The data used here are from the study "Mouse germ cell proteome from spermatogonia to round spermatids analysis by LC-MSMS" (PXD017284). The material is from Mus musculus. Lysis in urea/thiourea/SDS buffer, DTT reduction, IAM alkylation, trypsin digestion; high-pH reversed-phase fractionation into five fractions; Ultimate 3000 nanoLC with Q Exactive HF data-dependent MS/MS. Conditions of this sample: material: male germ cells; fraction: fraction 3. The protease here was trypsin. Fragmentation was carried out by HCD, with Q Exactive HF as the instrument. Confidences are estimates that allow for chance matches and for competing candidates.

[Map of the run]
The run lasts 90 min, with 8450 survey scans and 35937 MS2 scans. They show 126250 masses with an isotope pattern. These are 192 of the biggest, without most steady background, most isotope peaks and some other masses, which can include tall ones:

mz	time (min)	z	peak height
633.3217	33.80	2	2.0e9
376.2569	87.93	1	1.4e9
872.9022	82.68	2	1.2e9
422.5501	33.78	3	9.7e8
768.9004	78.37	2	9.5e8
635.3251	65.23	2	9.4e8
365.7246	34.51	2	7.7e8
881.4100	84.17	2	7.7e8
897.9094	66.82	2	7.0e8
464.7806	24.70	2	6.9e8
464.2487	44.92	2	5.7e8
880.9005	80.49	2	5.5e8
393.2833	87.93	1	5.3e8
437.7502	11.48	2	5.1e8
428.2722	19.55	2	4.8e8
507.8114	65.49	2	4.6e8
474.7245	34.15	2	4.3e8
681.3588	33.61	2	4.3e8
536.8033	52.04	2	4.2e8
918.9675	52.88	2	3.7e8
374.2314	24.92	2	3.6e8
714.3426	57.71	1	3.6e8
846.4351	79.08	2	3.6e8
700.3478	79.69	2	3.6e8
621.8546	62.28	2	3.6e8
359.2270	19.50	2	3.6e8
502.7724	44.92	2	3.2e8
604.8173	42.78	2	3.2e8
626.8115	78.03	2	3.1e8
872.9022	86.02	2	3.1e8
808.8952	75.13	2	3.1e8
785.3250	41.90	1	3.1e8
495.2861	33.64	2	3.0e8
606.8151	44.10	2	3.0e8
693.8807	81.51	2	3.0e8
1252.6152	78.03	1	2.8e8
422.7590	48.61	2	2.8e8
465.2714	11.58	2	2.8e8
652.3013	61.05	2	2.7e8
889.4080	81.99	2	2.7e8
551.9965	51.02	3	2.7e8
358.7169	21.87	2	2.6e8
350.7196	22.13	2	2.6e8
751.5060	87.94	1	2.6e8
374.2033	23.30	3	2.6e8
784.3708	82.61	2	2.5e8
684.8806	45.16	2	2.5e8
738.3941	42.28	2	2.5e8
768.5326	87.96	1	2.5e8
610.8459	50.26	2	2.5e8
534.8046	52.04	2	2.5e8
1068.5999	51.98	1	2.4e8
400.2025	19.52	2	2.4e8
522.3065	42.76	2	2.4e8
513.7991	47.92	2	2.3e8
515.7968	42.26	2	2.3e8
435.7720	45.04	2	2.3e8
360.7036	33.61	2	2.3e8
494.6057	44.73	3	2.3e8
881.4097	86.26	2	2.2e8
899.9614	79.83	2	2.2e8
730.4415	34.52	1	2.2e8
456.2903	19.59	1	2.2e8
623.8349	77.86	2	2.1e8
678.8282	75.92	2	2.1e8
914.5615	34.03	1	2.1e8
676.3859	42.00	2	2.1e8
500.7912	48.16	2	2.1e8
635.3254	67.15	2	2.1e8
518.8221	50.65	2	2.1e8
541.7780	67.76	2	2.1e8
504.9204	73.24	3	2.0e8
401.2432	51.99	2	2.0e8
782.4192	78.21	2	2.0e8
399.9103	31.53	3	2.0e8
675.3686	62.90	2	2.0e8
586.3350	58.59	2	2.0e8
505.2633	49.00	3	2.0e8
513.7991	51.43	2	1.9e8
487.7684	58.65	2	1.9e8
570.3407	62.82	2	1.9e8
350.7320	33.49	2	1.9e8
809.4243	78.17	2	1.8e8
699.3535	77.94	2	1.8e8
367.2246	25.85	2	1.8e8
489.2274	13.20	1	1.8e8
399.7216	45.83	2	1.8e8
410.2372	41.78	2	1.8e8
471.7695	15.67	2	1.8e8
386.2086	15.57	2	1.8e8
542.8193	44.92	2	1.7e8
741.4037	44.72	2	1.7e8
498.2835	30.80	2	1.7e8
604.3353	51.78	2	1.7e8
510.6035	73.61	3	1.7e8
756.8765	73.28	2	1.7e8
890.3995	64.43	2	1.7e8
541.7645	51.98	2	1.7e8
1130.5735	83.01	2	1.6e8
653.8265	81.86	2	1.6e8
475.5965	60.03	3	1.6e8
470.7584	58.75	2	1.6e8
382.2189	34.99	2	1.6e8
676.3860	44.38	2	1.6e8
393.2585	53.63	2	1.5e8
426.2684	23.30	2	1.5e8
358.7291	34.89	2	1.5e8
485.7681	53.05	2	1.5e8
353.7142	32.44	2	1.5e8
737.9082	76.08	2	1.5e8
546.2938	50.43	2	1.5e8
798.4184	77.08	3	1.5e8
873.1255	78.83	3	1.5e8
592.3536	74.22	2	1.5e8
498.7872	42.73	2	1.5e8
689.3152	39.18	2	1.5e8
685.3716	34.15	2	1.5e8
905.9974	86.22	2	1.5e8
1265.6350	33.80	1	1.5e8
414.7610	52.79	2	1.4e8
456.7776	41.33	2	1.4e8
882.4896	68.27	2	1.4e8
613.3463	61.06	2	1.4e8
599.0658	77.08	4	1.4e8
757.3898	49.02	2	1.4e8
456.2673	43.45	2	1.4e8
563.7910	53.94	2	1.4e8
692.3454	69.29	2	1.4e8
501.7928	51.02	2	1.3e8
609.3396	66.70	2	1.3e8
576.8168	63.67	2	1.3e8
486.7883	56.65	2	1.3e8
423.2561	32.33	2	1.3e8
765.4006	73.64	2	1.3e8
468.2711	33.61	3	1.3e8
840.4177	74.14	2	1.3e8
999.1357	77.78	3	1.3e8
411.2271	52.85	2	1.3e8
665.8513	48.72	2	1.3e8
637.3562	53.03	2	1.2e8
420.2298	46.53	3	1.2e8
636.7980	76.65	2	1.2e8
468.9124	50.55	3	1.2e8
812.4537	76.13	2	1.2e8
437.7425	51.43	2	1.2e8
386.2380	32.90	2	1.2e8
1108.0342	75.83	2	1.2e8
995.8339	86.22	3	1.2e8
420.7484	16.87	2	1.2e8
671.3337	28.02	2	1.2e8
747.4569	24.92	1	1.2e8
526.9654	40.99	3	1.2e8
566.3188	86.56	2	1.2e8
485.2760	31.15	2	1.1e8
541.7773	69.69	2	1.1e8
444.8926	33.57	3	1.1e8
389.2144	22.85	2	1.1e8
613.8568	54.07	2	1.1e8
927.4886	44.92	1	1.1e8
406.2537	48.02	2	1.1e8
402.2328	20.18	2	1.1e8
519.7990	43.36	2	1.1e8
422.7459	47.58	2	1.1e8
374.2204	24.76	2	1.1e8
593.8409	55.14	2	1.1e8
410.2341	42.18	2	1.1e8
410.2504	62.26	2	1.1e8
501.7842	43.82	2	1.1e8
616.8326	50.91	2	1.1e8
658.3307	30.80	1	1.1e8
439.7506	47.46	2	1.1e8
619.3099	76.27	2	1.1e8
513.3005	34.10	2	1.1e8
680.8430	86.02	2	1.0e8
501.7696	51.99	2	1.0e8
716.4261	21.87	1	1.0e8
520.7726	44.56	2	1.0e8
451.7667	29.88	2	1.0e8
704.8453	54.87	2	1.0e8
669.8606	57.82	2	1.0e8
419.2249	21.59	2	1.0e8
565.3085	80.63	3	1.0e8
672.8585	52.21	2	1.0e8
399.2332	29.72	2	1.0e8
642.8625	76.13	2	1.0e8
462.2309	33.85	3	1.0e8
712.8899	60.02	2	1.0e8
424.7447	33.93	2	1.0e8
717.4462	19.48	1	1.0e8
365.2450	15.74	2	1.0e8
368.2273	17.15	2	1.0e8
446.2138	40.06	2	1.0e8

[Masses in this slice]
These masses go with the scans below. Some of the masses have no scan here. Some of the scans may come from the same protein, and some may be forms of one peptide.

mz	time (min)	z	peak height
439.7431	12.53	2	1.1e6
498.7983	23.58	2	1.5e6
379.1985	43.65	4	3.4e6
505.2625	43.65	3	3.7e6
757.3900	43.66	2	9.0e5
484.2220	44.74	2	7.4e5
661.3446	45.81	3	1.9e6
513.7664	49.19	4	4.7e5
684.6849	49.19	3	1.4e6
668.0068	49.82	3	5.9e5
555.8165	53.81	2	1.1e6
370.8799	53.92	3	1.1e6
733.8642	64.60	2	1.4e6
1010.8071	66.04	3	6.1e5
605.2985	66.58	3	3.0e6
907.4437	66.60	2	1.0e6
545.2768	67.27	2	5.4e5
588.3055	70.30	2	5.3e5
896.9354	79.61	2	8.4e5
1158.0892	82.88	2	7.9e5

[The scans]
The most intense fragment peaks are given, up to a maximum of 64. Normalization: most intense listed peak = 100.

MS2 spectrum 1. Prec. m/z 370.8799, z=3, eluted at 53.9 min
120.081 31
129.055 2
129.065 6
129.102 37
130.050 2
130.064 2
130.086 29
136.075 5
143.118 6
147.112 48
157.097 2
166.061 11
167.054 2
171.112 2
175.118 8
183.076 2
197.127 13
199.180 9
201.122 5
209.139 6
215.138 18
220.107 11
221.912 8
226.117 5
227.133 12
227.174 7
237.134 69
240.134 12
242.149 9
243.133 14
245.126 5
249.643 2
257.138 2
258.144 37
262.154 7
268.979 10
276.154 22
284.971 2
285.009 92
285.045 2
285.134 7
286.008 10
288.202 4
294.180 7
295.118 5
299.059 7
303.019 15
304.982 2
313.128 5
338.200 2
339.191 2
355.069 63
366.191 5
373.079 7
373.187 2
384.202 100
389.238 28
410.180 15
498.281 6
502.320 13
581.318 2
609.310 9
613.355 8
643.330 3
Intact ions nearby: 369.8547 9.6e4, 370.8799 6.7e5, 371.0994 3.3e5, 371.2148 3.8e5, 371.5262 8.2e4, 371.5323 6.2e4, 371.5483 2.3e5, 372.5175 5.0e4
Best hit: VHFPQILEK
Confidence in the match: 99%
Close rivals: n/a
Source protein: MAGE family member B6B1 (Mageb6b2, A2AHM1)
Matched peaks: 120.081 imm(F), 129.102 y1-H2O, 130.086 y1-NH3, 147.112 y1, 199.180 int IL-CO, 209.139 a2, 215.138 int LE-CO, 226.117 int PQ, 227.174 int IL, 237.134 b2, 242.149 int QI, 243.133 int LE, 245.126 int FP, 257.138 int HF-CO, 258.144 y2-H2O, 276.154 y2, 285.134 int HF, 366.191 b3-H2O, 373.187 int FPQ, 384.202 b3, 389.238 y3, 502.320 y4, 581.318 a5, 609.310 b5, 613.355 y5-NH3

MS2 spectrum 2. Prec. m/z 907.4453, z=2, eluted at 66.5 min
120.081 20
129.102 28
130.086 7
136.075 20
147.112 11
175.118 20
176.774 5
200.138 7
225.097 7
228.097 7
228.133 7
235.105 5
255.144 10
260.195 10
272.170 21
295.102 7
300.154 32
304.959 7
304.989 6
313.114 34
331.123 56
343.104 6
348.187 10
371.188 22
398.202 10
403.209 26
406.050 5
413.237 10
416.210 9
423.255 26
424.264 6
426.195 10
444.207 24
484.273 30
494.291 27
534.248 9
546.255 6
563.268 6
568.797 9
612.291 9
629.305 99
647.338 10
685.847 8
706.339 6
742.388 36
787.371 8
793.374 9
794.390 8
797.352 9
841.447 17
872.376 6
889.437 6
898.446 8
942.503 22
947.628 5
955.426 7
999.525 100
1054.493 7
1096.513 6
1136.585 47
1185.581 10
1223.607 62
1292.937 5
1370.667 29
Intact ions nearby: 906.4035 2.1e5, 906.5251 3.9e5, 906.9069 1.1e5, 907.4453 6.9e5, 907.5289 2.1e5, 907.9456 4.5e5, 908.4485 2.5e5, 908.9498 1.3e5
Best hit: ESNLFSHGTVLPEMPR
Confidence in the match: 99%
Close rivals: n/a
Source protein: Proto-oncogene c-Rel (Rel, P15307)
Matched peaks: 120.081 imm(F), 175.118 y1, 200.138 int NL-CO, 225.097 int SH, 228.133 int NL, 235.105 int FS, 255.144 y2-NH3, 272.170 y2, 313.114 b3-H2O, 331.123 b3, 348.187 int LFS, 403.209 y3, 416.210 a4, 426.195 b4-H2O, 444.207 b4, 568.797 y10++, 629.305 y5, 685.847 y12++, 706.339 b13++, 742.388 y6, 797.352 b7-H2O, 841.447 y7, 872.376 b8, 898.446 precursor-H2O++, 942.503 y8, 955.426 b9-H2O, 999.525 y9, 1054.493 b10-H2O, 1136.585 y10, 1185.581 b11, 1223.607 y11, 1370.667 y12

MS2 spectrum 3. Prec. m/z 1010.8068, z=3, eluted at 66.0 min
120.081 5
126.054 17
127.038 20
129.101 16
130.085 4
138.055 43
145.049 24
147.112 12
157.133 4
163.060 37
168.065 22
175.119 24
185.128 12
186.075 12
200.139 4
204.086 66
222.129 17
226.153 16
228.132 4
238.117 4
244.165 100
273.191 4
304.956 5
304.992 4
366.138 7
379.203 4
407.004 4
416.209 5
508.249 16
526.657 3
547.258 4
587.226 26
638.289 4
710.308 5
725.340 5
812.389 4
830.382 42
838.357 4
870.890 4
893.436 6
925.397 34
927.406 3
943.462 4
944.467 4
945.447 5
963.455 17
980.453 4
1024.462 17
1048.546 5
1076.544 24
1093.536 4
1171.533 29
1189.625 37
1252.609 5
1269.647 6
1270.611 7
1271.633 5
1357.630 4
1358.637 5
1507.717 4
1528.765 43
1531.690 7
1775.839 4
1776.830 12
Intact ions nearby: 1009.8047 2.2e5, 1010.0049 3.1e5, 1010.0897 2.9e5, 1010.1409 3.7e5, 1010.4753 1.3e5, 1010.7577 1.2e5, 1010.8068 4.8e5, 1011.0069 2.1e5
Best hit: QLHQMSPASLSAGTSSSSVFVSQSDAFDR selected as M+3
Confidence in the match: 99%
Close rivals: n/a
Source protein: Proto-oncogene c-Rel (Rel, P15307)
Matched peaks: 120.081 imm(F), 175.119 y1, 379.203 b3, 508.249 y4, 710.308 y6, 725.340 b6, 838.357 y7, 870.890 b18-NH3++, 893.436 b8, 925.397 y8, 980.453 b9, 1024.462 y9, 1093.536 b10, 1171.533 y10, 1252.609 y11-H2O, 1270.611 y11, 1357.630 y12, 1358.637 y12 M+1, 1531.690 y14, 1776.830 y17

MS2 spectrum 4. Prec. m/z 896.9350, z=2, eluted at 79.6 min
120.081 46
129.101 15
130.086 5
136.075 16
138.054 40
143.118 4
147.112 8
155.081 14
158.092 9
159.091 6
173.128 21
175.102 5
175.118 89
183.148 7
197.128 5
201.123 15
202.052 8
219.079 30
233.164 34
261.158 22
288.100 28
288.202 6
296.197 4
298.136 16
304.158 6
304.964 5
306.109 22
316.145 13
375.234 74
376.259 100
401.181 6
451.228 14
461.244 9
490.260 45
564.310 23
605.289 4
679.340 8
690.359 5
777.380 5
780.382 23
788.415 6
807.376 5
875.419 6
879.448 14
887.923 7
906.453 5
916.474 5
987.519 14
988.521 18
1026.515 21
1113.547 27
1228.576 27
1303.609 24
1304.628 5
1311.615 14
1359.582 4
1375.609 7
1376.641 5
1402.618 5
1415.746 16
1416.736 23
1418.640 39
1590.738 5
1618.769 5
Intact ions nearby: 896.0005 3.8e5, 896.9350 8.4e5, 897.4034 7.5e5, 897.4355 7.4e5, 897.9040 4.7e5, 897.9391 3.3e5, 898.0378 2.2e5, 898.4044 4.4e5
Best hit: LFIGGLSFETTDDSLR, carrying a sodium ion in place of a proton (+21.982 Da) at an undetermined site
Confidence in the match: 25%
Close rivals: SLQC(+57.02)ETLRDTVDSLR (10%)
Different peptides fit this precursor.
Source protein: Heterogeneous nuclear ribonucleoprotein A3 (Hnrnpa3, Q8BG05), if the peptide is right
Matched peaks, taking the likeliest candidate: 120.081 imm(F), 158.092 y1-NH3, 175.118 y1, 233.164 a2, 261.158 b2, 288.202 y2, 375.234 y3, 490.260 y4, 605.289 y5, 807.376 y7, 887.923 precursor-H2O++, 1303.609 b12, 1402.618 y13-NH3, 1418.640 b13, 1618.769 b15

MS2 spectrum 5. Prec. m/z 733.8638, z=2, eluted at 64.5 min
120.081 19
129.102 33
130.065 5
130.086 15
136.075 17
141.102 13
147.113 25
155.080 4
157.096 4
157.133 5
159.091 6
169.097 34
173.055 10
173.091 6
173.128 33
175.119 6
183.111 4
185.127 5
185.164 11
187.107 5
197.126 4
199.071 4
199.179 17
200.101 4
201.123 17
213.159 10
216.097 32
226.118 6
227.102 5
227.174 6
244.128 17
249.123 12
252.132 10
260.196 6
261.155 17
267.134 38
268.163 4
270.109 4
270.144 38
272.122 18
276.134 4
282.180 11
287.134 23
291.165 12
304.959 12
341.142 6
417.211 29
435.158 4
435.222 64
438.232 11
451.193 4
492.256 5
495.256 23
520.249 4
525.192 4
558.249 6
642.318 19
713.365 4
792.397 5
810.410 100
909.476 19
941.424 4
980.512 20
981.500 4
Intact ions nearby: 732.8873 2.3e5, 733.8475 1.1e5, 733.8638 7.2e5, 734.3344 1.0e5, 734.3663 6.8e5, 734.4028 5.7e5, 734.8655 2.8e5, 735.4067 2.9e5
Best hit: DGVSQAVPAFGFGSK
Confidence in the match: 99%
Close rivals: n/a
Source protein: Nucleoporin NUP42 (Nup42, Q8CIC2)
Matched peaks: 120.081 imm(F), 129.102 y1-H2O, 130.086 y1-NH3, 147.113 y1, 173.055 b2, 244.128 a3, 268.163 int AVP, 272.122 b3, 276.134 int AFG, 287.134 int SQA, 291.165 y3, 341.142 b4-H2O, 438.232 y4, 495.256 y5, 558.249 b6, 642.318 y6, 713.365 y7, 792.397 y8-H2O, 810.410 y8, 909.476 y9, 980.512 y10

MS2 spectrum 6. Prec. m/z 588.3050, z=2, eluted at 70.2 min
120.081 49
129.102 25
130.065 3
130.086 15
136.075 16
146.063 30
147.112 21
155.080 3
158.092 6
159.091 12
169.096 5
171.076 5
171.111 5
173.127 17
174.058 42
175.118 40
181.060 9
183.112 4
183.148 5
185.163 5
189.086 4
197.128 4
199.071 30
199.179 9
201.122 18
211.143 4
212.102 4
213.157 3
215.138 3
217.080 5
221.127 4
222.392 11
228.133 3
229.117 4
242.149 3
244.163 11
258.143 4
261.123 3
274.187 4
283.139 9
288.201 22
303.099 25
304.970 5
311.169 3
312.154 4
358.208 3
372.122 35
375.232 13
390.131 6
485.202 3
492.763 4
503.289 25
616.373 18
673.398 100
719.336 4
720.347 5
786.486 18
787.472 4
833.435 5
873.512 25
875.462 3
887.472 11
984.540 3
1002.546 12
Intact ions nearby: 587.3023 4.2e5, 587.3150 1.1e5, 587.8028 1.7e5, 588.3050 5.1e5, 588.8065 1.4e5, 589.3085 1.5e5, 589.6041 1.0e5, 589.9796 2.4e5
Best hit: (+42.01)-MESLGLQTVR
Confidence in the match: 99%
Close rivals: n/a
Source protein: Zinc finger protein 76 (Znf76, Q8BMU0)
Matched peaks: 146.063 a1, 158.092 y1-NH3, 171.111 int LG, 173.127 int SL-CO, 174.058 b1, 175.118 y1, 183.112 int SL-H2O, 189.086 int ES-CO, 199.071 int ES-H2O, 201.122 int SL, 217.080 int ES, 242.149 int LQ, 258.143 int SLG, 274.187 y2, 303.099 b2, 358.208 y3-NH3, 372.122 b3-H2O, 375.232 y3, 390.131 b3, 485.202 b4-H2O, 503.289 y4, 616.373 y5, 673.398 y6, 786.486 y7, 873.512 y8, 984.540 y9-H2O, 1002.546 y9

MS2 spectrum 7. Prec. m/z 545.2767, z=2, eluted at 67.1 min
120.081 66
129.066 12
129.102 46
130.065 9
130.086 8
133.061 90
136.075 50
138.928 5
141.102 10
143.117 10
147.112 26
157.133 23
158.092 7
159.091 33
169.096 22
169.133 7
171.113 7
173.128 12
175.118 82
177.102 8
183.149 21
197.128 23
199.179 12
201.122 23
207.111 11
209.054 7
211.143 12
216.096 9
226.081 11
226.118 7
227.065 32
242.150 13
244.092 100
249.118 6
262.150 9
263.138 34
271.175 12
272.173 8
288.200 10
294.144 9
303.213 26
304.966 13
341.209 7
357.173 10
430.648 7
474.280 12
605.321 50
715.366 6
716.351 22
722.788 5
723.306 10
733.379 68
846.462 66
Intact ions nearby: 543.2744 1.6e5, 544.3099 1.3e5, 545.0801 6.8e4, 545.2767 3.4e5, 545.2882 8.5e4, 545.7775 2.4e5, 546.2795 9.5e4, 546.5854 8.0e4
Best hit: DQLQMWIR
Confidence in the match: 99%
Close rivals: n/a
Source protein: Torsin-1A (Tor1a, Q9ER39)
Matched peaks: 158.092 y1-NH3, 159.091 imm(W), 175.118 y1, 216.096 a2, 226.081 b2-H2O, 227.065 b2-NH3, 242.150 int QL, 244.092 b2, 271.175 y2-NH3, 288.200 y2, 357.173 b3, 474.280 y3, 605.321 y4, 716.351 y5-NH3, 733.379 y5, 846.462 y6

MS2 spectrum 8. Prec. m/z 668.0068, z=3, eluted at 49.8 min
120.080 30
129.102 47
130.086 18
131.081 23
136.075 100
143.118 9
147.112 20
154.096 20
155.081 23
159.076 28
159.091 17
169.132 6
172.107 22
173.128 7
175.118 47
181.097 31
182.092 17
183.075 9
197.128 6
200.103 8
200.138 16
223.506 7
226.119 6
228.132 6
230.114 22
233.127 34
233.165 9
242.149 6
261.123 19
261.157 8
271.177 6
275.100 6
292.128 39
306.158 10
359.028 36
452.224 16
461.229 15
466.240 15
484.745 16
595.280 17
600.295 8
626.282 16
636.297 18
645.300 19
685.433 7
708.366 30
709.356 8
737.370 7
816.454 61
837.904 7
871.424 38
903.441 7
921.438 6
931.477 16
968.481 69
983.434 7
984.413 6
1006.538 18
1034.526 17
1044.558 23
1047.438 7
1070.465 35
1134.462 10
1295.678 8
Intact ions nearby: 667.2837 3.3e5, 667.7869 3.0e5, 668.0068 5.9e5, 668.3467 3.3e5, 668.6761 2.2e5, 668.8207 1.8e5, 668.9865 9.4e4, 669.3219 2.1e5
Best hit: SAAVHRDPSLPYLEQYR
Confidence in the match: 99%
Close rivals: n/a
Source protein: TBC1 domain family member 9B (Tbc1d9b, Q5SVR0)
Matched peaks: 131.081 a2, 136.075 imm(Y), 159.076 b2, 175.118 y1, 230.114 b3, 242.149 int AAV, 452.224 b9-H2O++, 461.229 b9++, 466.240 b5, 484.745 y7++, 595.280 y4, 708.366 y5, 737.370 b7, 871.424 y6, 903.441 b9-H2O, 921.438 b9, 968.481 y7, 1006.538 a10, 1034.526 b10

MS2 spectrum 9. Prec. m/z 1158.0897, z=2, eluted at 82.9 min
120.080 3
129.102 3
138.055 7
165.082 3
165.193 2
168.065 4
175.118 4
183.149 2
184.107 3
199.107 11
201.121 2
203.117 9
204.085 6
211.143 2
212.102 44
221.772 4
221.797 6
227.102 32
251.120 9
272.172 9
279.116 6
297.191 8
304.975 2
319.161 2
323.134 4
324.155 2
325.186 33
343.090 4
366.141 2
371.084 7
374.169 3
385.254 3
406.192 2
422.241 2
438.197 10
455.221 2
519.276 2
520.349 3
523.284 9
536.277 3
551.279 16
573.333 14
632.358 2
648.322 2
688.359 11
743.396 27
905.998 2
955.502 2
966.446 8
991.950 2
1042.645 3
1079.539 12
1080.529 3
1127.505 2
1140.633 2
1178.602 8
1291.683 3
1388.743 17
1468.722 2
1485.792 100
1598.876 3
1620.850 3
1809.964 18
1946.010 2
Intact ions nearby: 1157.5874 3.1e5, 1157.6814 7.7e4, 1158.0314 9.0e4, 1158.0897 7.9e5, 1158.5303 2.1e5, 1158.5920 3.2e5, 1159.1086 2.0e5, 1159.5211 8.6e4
Best hit: FMPEPNLPPLVLYDDTSLPR selected as M+1
Confidence in the match: 99%
Close rivals: n/a
Source protein: Glutamyl-tRNA(Gln) amidotransferase subunit B, mitochondrial (Gatb, Q99JT1)
Matched peaks: 120.080 imm(F), 175.118 y1, 183.149 int LP-CO, 184.107 int PN-CO, 199.107 int PE-CO, 201.121 int SL, 211.143 int LP, 212.102 int PN, 227.102 int PE, 251.120 a2, 272.172 y2, 279.116 b2, 324.155 int PEP, 325.186 int PNL, 385.254 y3, 422.241 int PNLP, 438.197 int PEPN, 520.349 int PPLVL, 551.279 int PEPNL, 573.333 y5, 688.359 y6, 743.396 y13++, 966.446 y8, 1079.539 y9, 1178.602 y10, 1291.683 y11, 1388.743 y12, 1485.792 y13, 1598.876 y14, 1809.964 y16

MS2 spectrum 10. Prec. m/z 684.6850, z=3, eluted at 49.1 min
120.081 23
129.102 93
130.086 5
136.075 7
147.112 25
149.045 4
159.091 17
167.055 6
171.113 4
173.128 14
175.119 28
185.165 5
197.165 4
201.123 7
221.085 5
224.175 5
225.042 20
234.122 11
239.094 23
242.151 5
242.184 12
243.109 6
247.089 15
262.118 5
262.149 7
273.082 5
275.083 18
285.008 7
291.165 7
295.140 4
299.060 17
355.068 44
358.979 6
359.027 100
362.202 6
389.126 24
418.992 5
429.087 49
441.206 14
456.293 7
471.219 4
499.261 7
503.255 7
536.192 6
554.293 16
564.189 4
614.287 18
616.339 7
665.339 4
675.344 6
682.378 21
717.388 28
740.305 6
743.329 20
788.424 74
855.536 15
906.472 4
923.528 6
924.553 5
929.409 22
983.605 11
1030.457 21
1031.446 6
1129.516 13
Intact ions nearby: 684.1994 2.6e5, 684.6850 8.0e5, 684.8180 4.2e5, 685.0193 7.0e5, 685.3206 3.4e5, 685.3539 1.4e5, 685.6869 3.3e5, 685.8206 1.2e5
Best hit: KLPTNQLQVTWEDHASGK
Confidence in the match: 99%
Close rivals: n/a
Source protein: Thioredoxin reductase 2, mitochondrial (Txnrd2, Q9JLT4)
Matched peaks: 129.102 y1-H2O, 130.086 y1-NH3, 147.112 y1, 159.091 imm(W), 224.175 b2-H2O, 242.184 b2, 291.165 y3, 362.202 y4, 441.206 int PTNQ, 499.261 y5, 554.293 int PTNQL, 614.287 y6, 743.329 y7, 923.528 b8, 929.409 y8, 1030.457 y9, 1129.516 y10

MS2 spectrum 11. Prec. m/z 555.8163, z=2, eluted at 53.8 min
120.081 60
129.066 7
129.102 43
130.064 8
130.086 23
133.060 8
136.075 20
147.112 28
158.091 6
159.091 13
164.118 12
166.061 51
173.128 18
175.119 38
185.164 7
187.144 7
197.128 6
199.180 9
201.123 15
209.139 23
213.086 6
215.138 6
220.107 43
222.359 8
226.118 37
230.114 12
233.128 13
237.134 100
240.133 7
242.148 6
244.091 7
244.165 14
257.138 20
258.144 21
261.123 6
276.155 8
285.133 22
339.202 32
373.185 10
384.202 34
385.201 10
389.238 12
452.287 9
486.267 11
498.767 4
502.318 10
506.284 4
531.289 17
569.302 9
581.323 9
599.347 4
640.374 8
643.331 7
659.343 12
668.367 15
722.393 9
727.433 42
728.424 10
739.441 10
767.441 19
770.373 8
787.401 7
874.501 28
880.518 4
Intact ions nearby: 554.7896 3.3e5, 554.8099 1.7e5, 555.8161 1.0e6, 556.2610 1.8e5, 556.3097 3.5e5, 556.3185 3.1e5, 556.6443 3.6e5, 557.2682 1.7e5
The same neutral mass as scan 1, at another charge and at about the same time. The peaks in common include that scan's b2, b3, y1, y2, y3 and y4.
Best hit: VHFPQILEK
Confidence in the match: 99%
Close rivals: n/a
Source protein: MAGE family member B6B1 (Mageb6b2, A2AHM1)
Matched peaks: 120.081 imm(F), 129.102 y1-H2O, 130.086 y1-NH3, 147.112 y1, 209.139 a2, 237.134 b2, 258.144 y2-H2O, 276.155 y2, 339.202 int PQI, 373.185 int FPQ, 384.202 b3, 389.238 y3, 452.287 int PQIL, 486.267 int FPQI, 502.318 y4, 506.284 y8++, 722.393 b6, 727.433 y6, 874.501 y7
Another precursor seems to contribute: RPLDSVVLQQGLADR/3 at m/z 556.31, with 175.119 y1, 531.289 y5, 569.302 b5, 659.343 y6, 668.367 b6, 767.441 b7, 787.401 y7, 880.518 b8

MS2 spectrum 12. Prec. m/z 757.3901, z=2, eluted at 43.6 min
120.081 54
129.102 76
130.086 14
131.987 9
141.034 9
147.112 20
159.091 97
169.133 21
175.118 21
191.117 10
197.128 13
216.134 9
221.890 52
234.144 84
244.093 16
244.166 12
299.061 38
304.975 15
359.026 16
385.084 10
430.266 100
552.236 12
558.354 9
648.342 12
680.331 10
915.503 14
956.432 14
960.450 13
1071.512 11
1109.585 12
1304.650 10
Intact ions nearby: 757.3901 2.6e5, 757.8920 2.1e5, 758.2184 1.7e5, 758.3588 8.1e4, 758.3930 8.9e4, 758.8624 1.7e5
Best hit: FAWGHDELKPVSK
Confidence in the match: 99%
Close rivals: n/a
Source protein: Endoplasmic reticulum mannosyl-oligosaccharide 1,2-alpha-mannosidase (Man1b1, A2AJ15)
Matched peaks: 120.081 imm(F), 129.102 y1-H2O, 130.086 y1-NH3, 147.112 y1, 159.091 imm(W), 169.133 int PV-CO, 191.117 a2, 197.128 int PV, 216.134 y2-H2O, 234.144 y2, 430.266 y4, 558.354 y5, 648.342 y11++, 915.503 y8, 956.432 b8, 1109.585 y10

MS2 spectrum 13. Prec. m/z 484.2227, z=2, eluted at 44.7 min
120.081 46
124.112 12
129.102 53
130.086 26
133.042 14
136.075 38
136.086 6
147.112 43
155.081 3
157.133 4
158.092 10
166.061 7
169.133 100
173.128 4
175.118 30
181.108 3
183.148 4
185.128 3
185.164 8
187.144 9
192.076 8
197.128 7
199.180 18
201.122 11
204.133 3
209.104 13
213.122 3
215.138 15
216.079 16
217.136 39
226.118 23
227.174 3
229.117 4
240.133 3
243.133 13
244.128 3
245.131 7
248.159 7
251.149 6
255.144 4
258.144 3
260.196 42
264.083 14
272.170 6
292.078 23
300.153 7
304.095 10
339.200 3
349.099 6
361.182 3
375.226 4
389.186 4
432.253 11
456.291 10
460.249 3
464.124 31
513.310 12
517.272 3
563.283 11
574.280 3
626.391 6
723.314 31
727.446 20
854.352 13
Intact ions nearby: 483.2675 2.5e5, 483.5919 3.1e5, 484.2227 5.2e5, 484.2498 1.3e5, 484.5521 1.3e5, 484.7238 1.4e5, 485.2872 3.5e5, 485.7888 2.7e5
Best hit: LMC(+57.02)MGDIK
Confidence in the match: 99%
Close rivals: n/a
Source protein: E3 ubiquitin-protein ligase HECTD1 (Hectd1, Q69ZR2)
Matched peaks: 129.102 y1-H2O, 130.086 y1-NH3, 133.042 imm(C(cam)), 147.112 y1, 217.136 a2, 245.131 b2, 260.196 y2, 304.095 int MGD, 349.099 int C(+57.02)MG, 375.226 y3, 464.124 int C(+57.02)MGD, 563.283 y5, 723.314 y6, 854.352 y7

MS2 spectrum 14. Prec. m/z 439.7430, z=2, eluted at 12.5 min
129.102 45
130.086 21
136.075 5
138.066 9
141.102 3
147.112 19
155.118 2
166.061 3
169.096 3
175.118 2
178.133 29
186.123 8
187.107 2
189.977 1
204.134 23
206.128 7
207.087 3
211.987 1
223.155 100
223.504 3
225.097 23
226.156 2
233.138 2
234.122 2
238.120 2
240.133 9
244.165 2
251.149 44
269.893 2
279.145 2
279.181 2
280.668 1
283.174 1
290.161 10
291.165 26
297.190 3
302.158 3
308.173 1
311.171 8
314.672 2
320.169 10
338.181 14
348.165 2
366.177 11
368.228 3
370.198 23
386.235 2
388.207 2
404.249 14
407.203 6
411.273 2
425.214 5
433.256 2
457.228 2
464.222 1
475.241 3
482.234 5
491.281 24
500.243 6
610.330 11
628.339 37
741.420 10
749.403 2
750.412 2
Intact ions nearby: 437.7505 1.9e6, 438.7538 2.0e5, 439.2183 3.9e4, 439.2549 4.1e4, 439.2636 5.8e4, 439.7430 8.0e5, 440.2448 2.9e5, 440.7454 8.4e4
Best hit: HIHSLSGK
Confidence in the match: 99%
Close rivals: n/a
Source protein: Endoplasmic reticulum mannosyl-oligosaccharide 1,2-alpha-mannosidase (Man1b1, A2AJ15)
Matched peaks: 129.102 y1-H2O, 130.086 y1-NH3, 147.112 y1, 186.123 y2-H2O, 187.107 y2-NH3, 204.134 y2, 207.087 int HS-H2O, 223.155 a2, 225.097 int HS, 233.138 b2-H2O, 238.120 b4++, 251.149 b2, 291.165 y3, 314.672 y6++, 338.181 b6++, 370.198 b3-H2O, 386.235 y4-H2O, 388.207 b3, 404.249 y4, 425.214 int HSLS, 457.228 b4-H2O, 475.241 b4, 491.281 y5, 610.330 y6-H2O, 628.339 y6, 741.420 y7

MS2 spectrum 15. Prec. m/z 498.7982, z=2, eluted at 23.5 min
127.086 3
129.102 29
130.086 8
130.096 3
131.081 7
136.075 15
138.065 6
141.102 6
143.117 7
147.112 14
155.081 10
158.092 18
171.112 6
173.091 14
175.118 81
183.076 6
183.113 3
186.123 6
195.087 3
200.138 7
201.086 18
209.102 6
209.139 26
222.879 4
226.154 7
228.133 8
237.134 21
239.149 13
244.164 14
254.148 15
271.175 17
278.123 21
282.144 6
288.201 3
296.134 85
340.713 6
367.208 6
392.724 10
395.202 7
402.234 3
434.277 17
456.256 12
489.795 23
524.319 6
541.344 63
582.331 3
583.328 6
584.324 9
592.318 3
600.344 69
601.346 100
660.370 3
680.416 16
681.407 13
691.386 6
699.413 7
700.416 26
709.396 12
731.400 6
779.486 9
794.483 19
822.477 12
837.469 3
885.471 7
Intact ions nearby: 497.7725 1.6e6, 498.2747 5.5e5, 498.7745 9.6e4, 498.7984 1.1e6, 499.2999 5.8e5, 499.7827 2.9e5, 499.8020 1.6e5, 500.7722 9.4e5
Best hit: EAVRPGVLR
Confidence in the match: 99%
Close rivals: n/a
Source protein: 2-aminoethanethiol dioxygenase (Ado, Q6PDY2)
Matched peaks: 158.092 y1-NH3, 173.091 a2, 175.118 y1, 183.076 b2-H2O, 201.086 b2, 254.148 int PGV, 271.175 y5++, 282.144 b3-H2O, 288.201 y2, 340.713 y6-NH3++, 434.277 y8++, 456.256 b4, 489.795 precursor-H2O++, 524.319 y5-NH3, 541.344 y5, 592.318 b6-H2O, 680.416 y6-NH3, 681.407 a7, 691.386 b7-H2O, 709.396 b7, 779.486 y7-NH3, 794.483 a8, 822.477 b8
Another precursor seems to contribute: SAHVPSLQR/2 at m/z 497.77, with 296.134 b3, 395.202 b4, 600.344 y5, 699.413 y6

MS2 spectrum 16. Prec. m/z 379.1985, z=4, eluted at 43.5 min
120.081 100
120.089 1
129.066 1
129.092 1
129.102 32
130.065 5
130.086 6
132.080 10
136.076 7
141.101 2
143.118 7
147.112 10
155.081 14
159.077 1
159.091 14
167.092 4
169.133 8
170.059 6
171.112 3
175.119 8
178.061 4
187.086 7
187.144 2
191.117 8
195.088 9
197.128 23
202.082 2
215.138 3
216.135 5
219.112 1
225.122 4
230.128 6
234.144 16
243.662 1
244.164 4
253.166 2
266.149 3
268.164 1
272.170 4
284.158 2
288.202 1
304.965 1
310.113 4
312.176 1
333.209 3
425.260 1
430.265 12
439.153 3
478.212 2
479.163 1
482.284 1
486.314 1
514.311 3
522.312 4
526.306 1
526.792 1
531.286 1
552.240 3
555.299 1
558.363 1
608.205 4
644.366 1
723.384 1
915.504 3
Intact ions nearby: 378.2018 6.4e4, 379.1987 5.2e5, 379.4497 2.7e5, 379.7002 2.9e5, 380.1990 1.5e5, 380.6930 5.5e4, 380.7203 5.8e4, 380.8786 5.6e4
The same neutral mass as scan 12, in a different charge state and at about the same time. Shared peaks include that scan's y1, y2, y4, y5 and y8.
Best hit: FAWGHDELKPVSK
Confidence in the match: 99%
Close rivals: n/a
Source protein: Endoplasmic reticulum mannosyl-oligosaccharide 1,2-alpha-mannosidase (Man1b1, A2AJ15)
Matched peaks: 120.081 imm(F), 129.102 y1-H2O, 130.086 y1-NH3, 147.112 y1, 159.091 imm(W), 167.092 int GH-CO, 169.133 int PV-CO, 191.117 a2, 195.088 int GH, 197.128 int PV, 216.135 y2-H2O, 219.112 b2, 234.144 y2, 266.149 int PVS-H2O, 284.158 int PVS, 310.113 int GHD, 333.209 y3, 430.265 y4, 439.153 int GHDE, 526.792 y9++, 555.299 y10++, 558.363 y5, 915.504 y8

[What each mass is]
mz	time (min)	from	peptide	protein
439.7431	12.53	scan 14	HIHSLSGK	Man1b1
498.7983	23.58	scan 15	EAVRPGVLR	Ado
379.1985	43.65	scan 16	FAWGHDELKPVSK	Man1b1
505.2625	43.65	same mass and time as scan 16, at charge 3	FAWGHDELKPVSK	Man1b1
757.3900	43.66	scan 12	FAWGHDELKPVSK	Man1b1
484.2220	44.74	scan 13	LMC(+57.02)MGDIK	Hectd1
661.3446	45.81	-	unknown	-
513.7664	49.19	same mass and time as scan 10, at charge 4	KLPTNQLQVTWEDHASGK	Txnrd2
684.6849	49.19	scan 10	KLPTNQLQVTWEDHASGK	Txnrd2
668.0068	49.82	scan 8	SAAVHRDPSLPYLEQYR	Tbc1d9b
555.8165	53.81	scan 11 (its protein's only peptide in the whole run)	VHFPQILEK	Mageb6b2 (rests on one peptide)
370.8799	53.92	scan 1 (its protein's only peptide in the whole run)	VHFPQILEK	Mageb6b2 (rests on one peptide)
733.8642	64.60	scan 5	DGVSQAVPAFGFGSK	Nup42
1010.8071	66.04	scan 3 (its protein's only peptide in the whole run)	QLHQMSPASLSAGTSSSSVFVSQSDAFDR selected as M+3	Rel (rests on one peptide)
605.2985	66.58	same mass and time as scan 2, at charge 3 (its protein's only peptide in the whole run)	ESNLFSHGTVLPEMPR	Rel (rests on one peptide)
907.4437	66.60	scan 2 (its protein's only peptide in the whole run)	ESNLFSHGTVLPEMPR	Rel (rests on one peptide)
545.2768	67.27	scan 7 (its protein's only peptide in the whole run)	DQLQMWIR	Tor1a (rests on one peptide)
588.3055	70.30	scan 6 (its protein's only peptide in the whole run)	(+42.01)-MESLGLQTVR	Znf76 (rests on one peptide)
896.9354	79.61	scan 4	LFIGGLSFETTDDSLR plus a sodium ion in place of a proton (+21.982 Da), site not determined (only a guess)	Hnrnpa3, if the peptide is right
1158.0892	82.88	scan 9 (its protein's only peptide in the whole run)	FMPEPNLPPLVLYDDTSLPR selected as M+1	Gatb (rests on one peptide)

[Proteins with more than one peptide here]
- Scans 2 and 3: 2 peptides of Proto-oncogene c-Rel (Rel, P15307). These scans cover residues 331-346 and 507-535 of its 587 residues.
- Scans 12, 14 and 16: 2 peptides of Endoplasmic reticulum mannosyl-oligosaccharide 1,2-alpha-mannosidase (Man1b1, A2AJ15). These scans cover residues 226-238 and 386-393 of its 658 residues.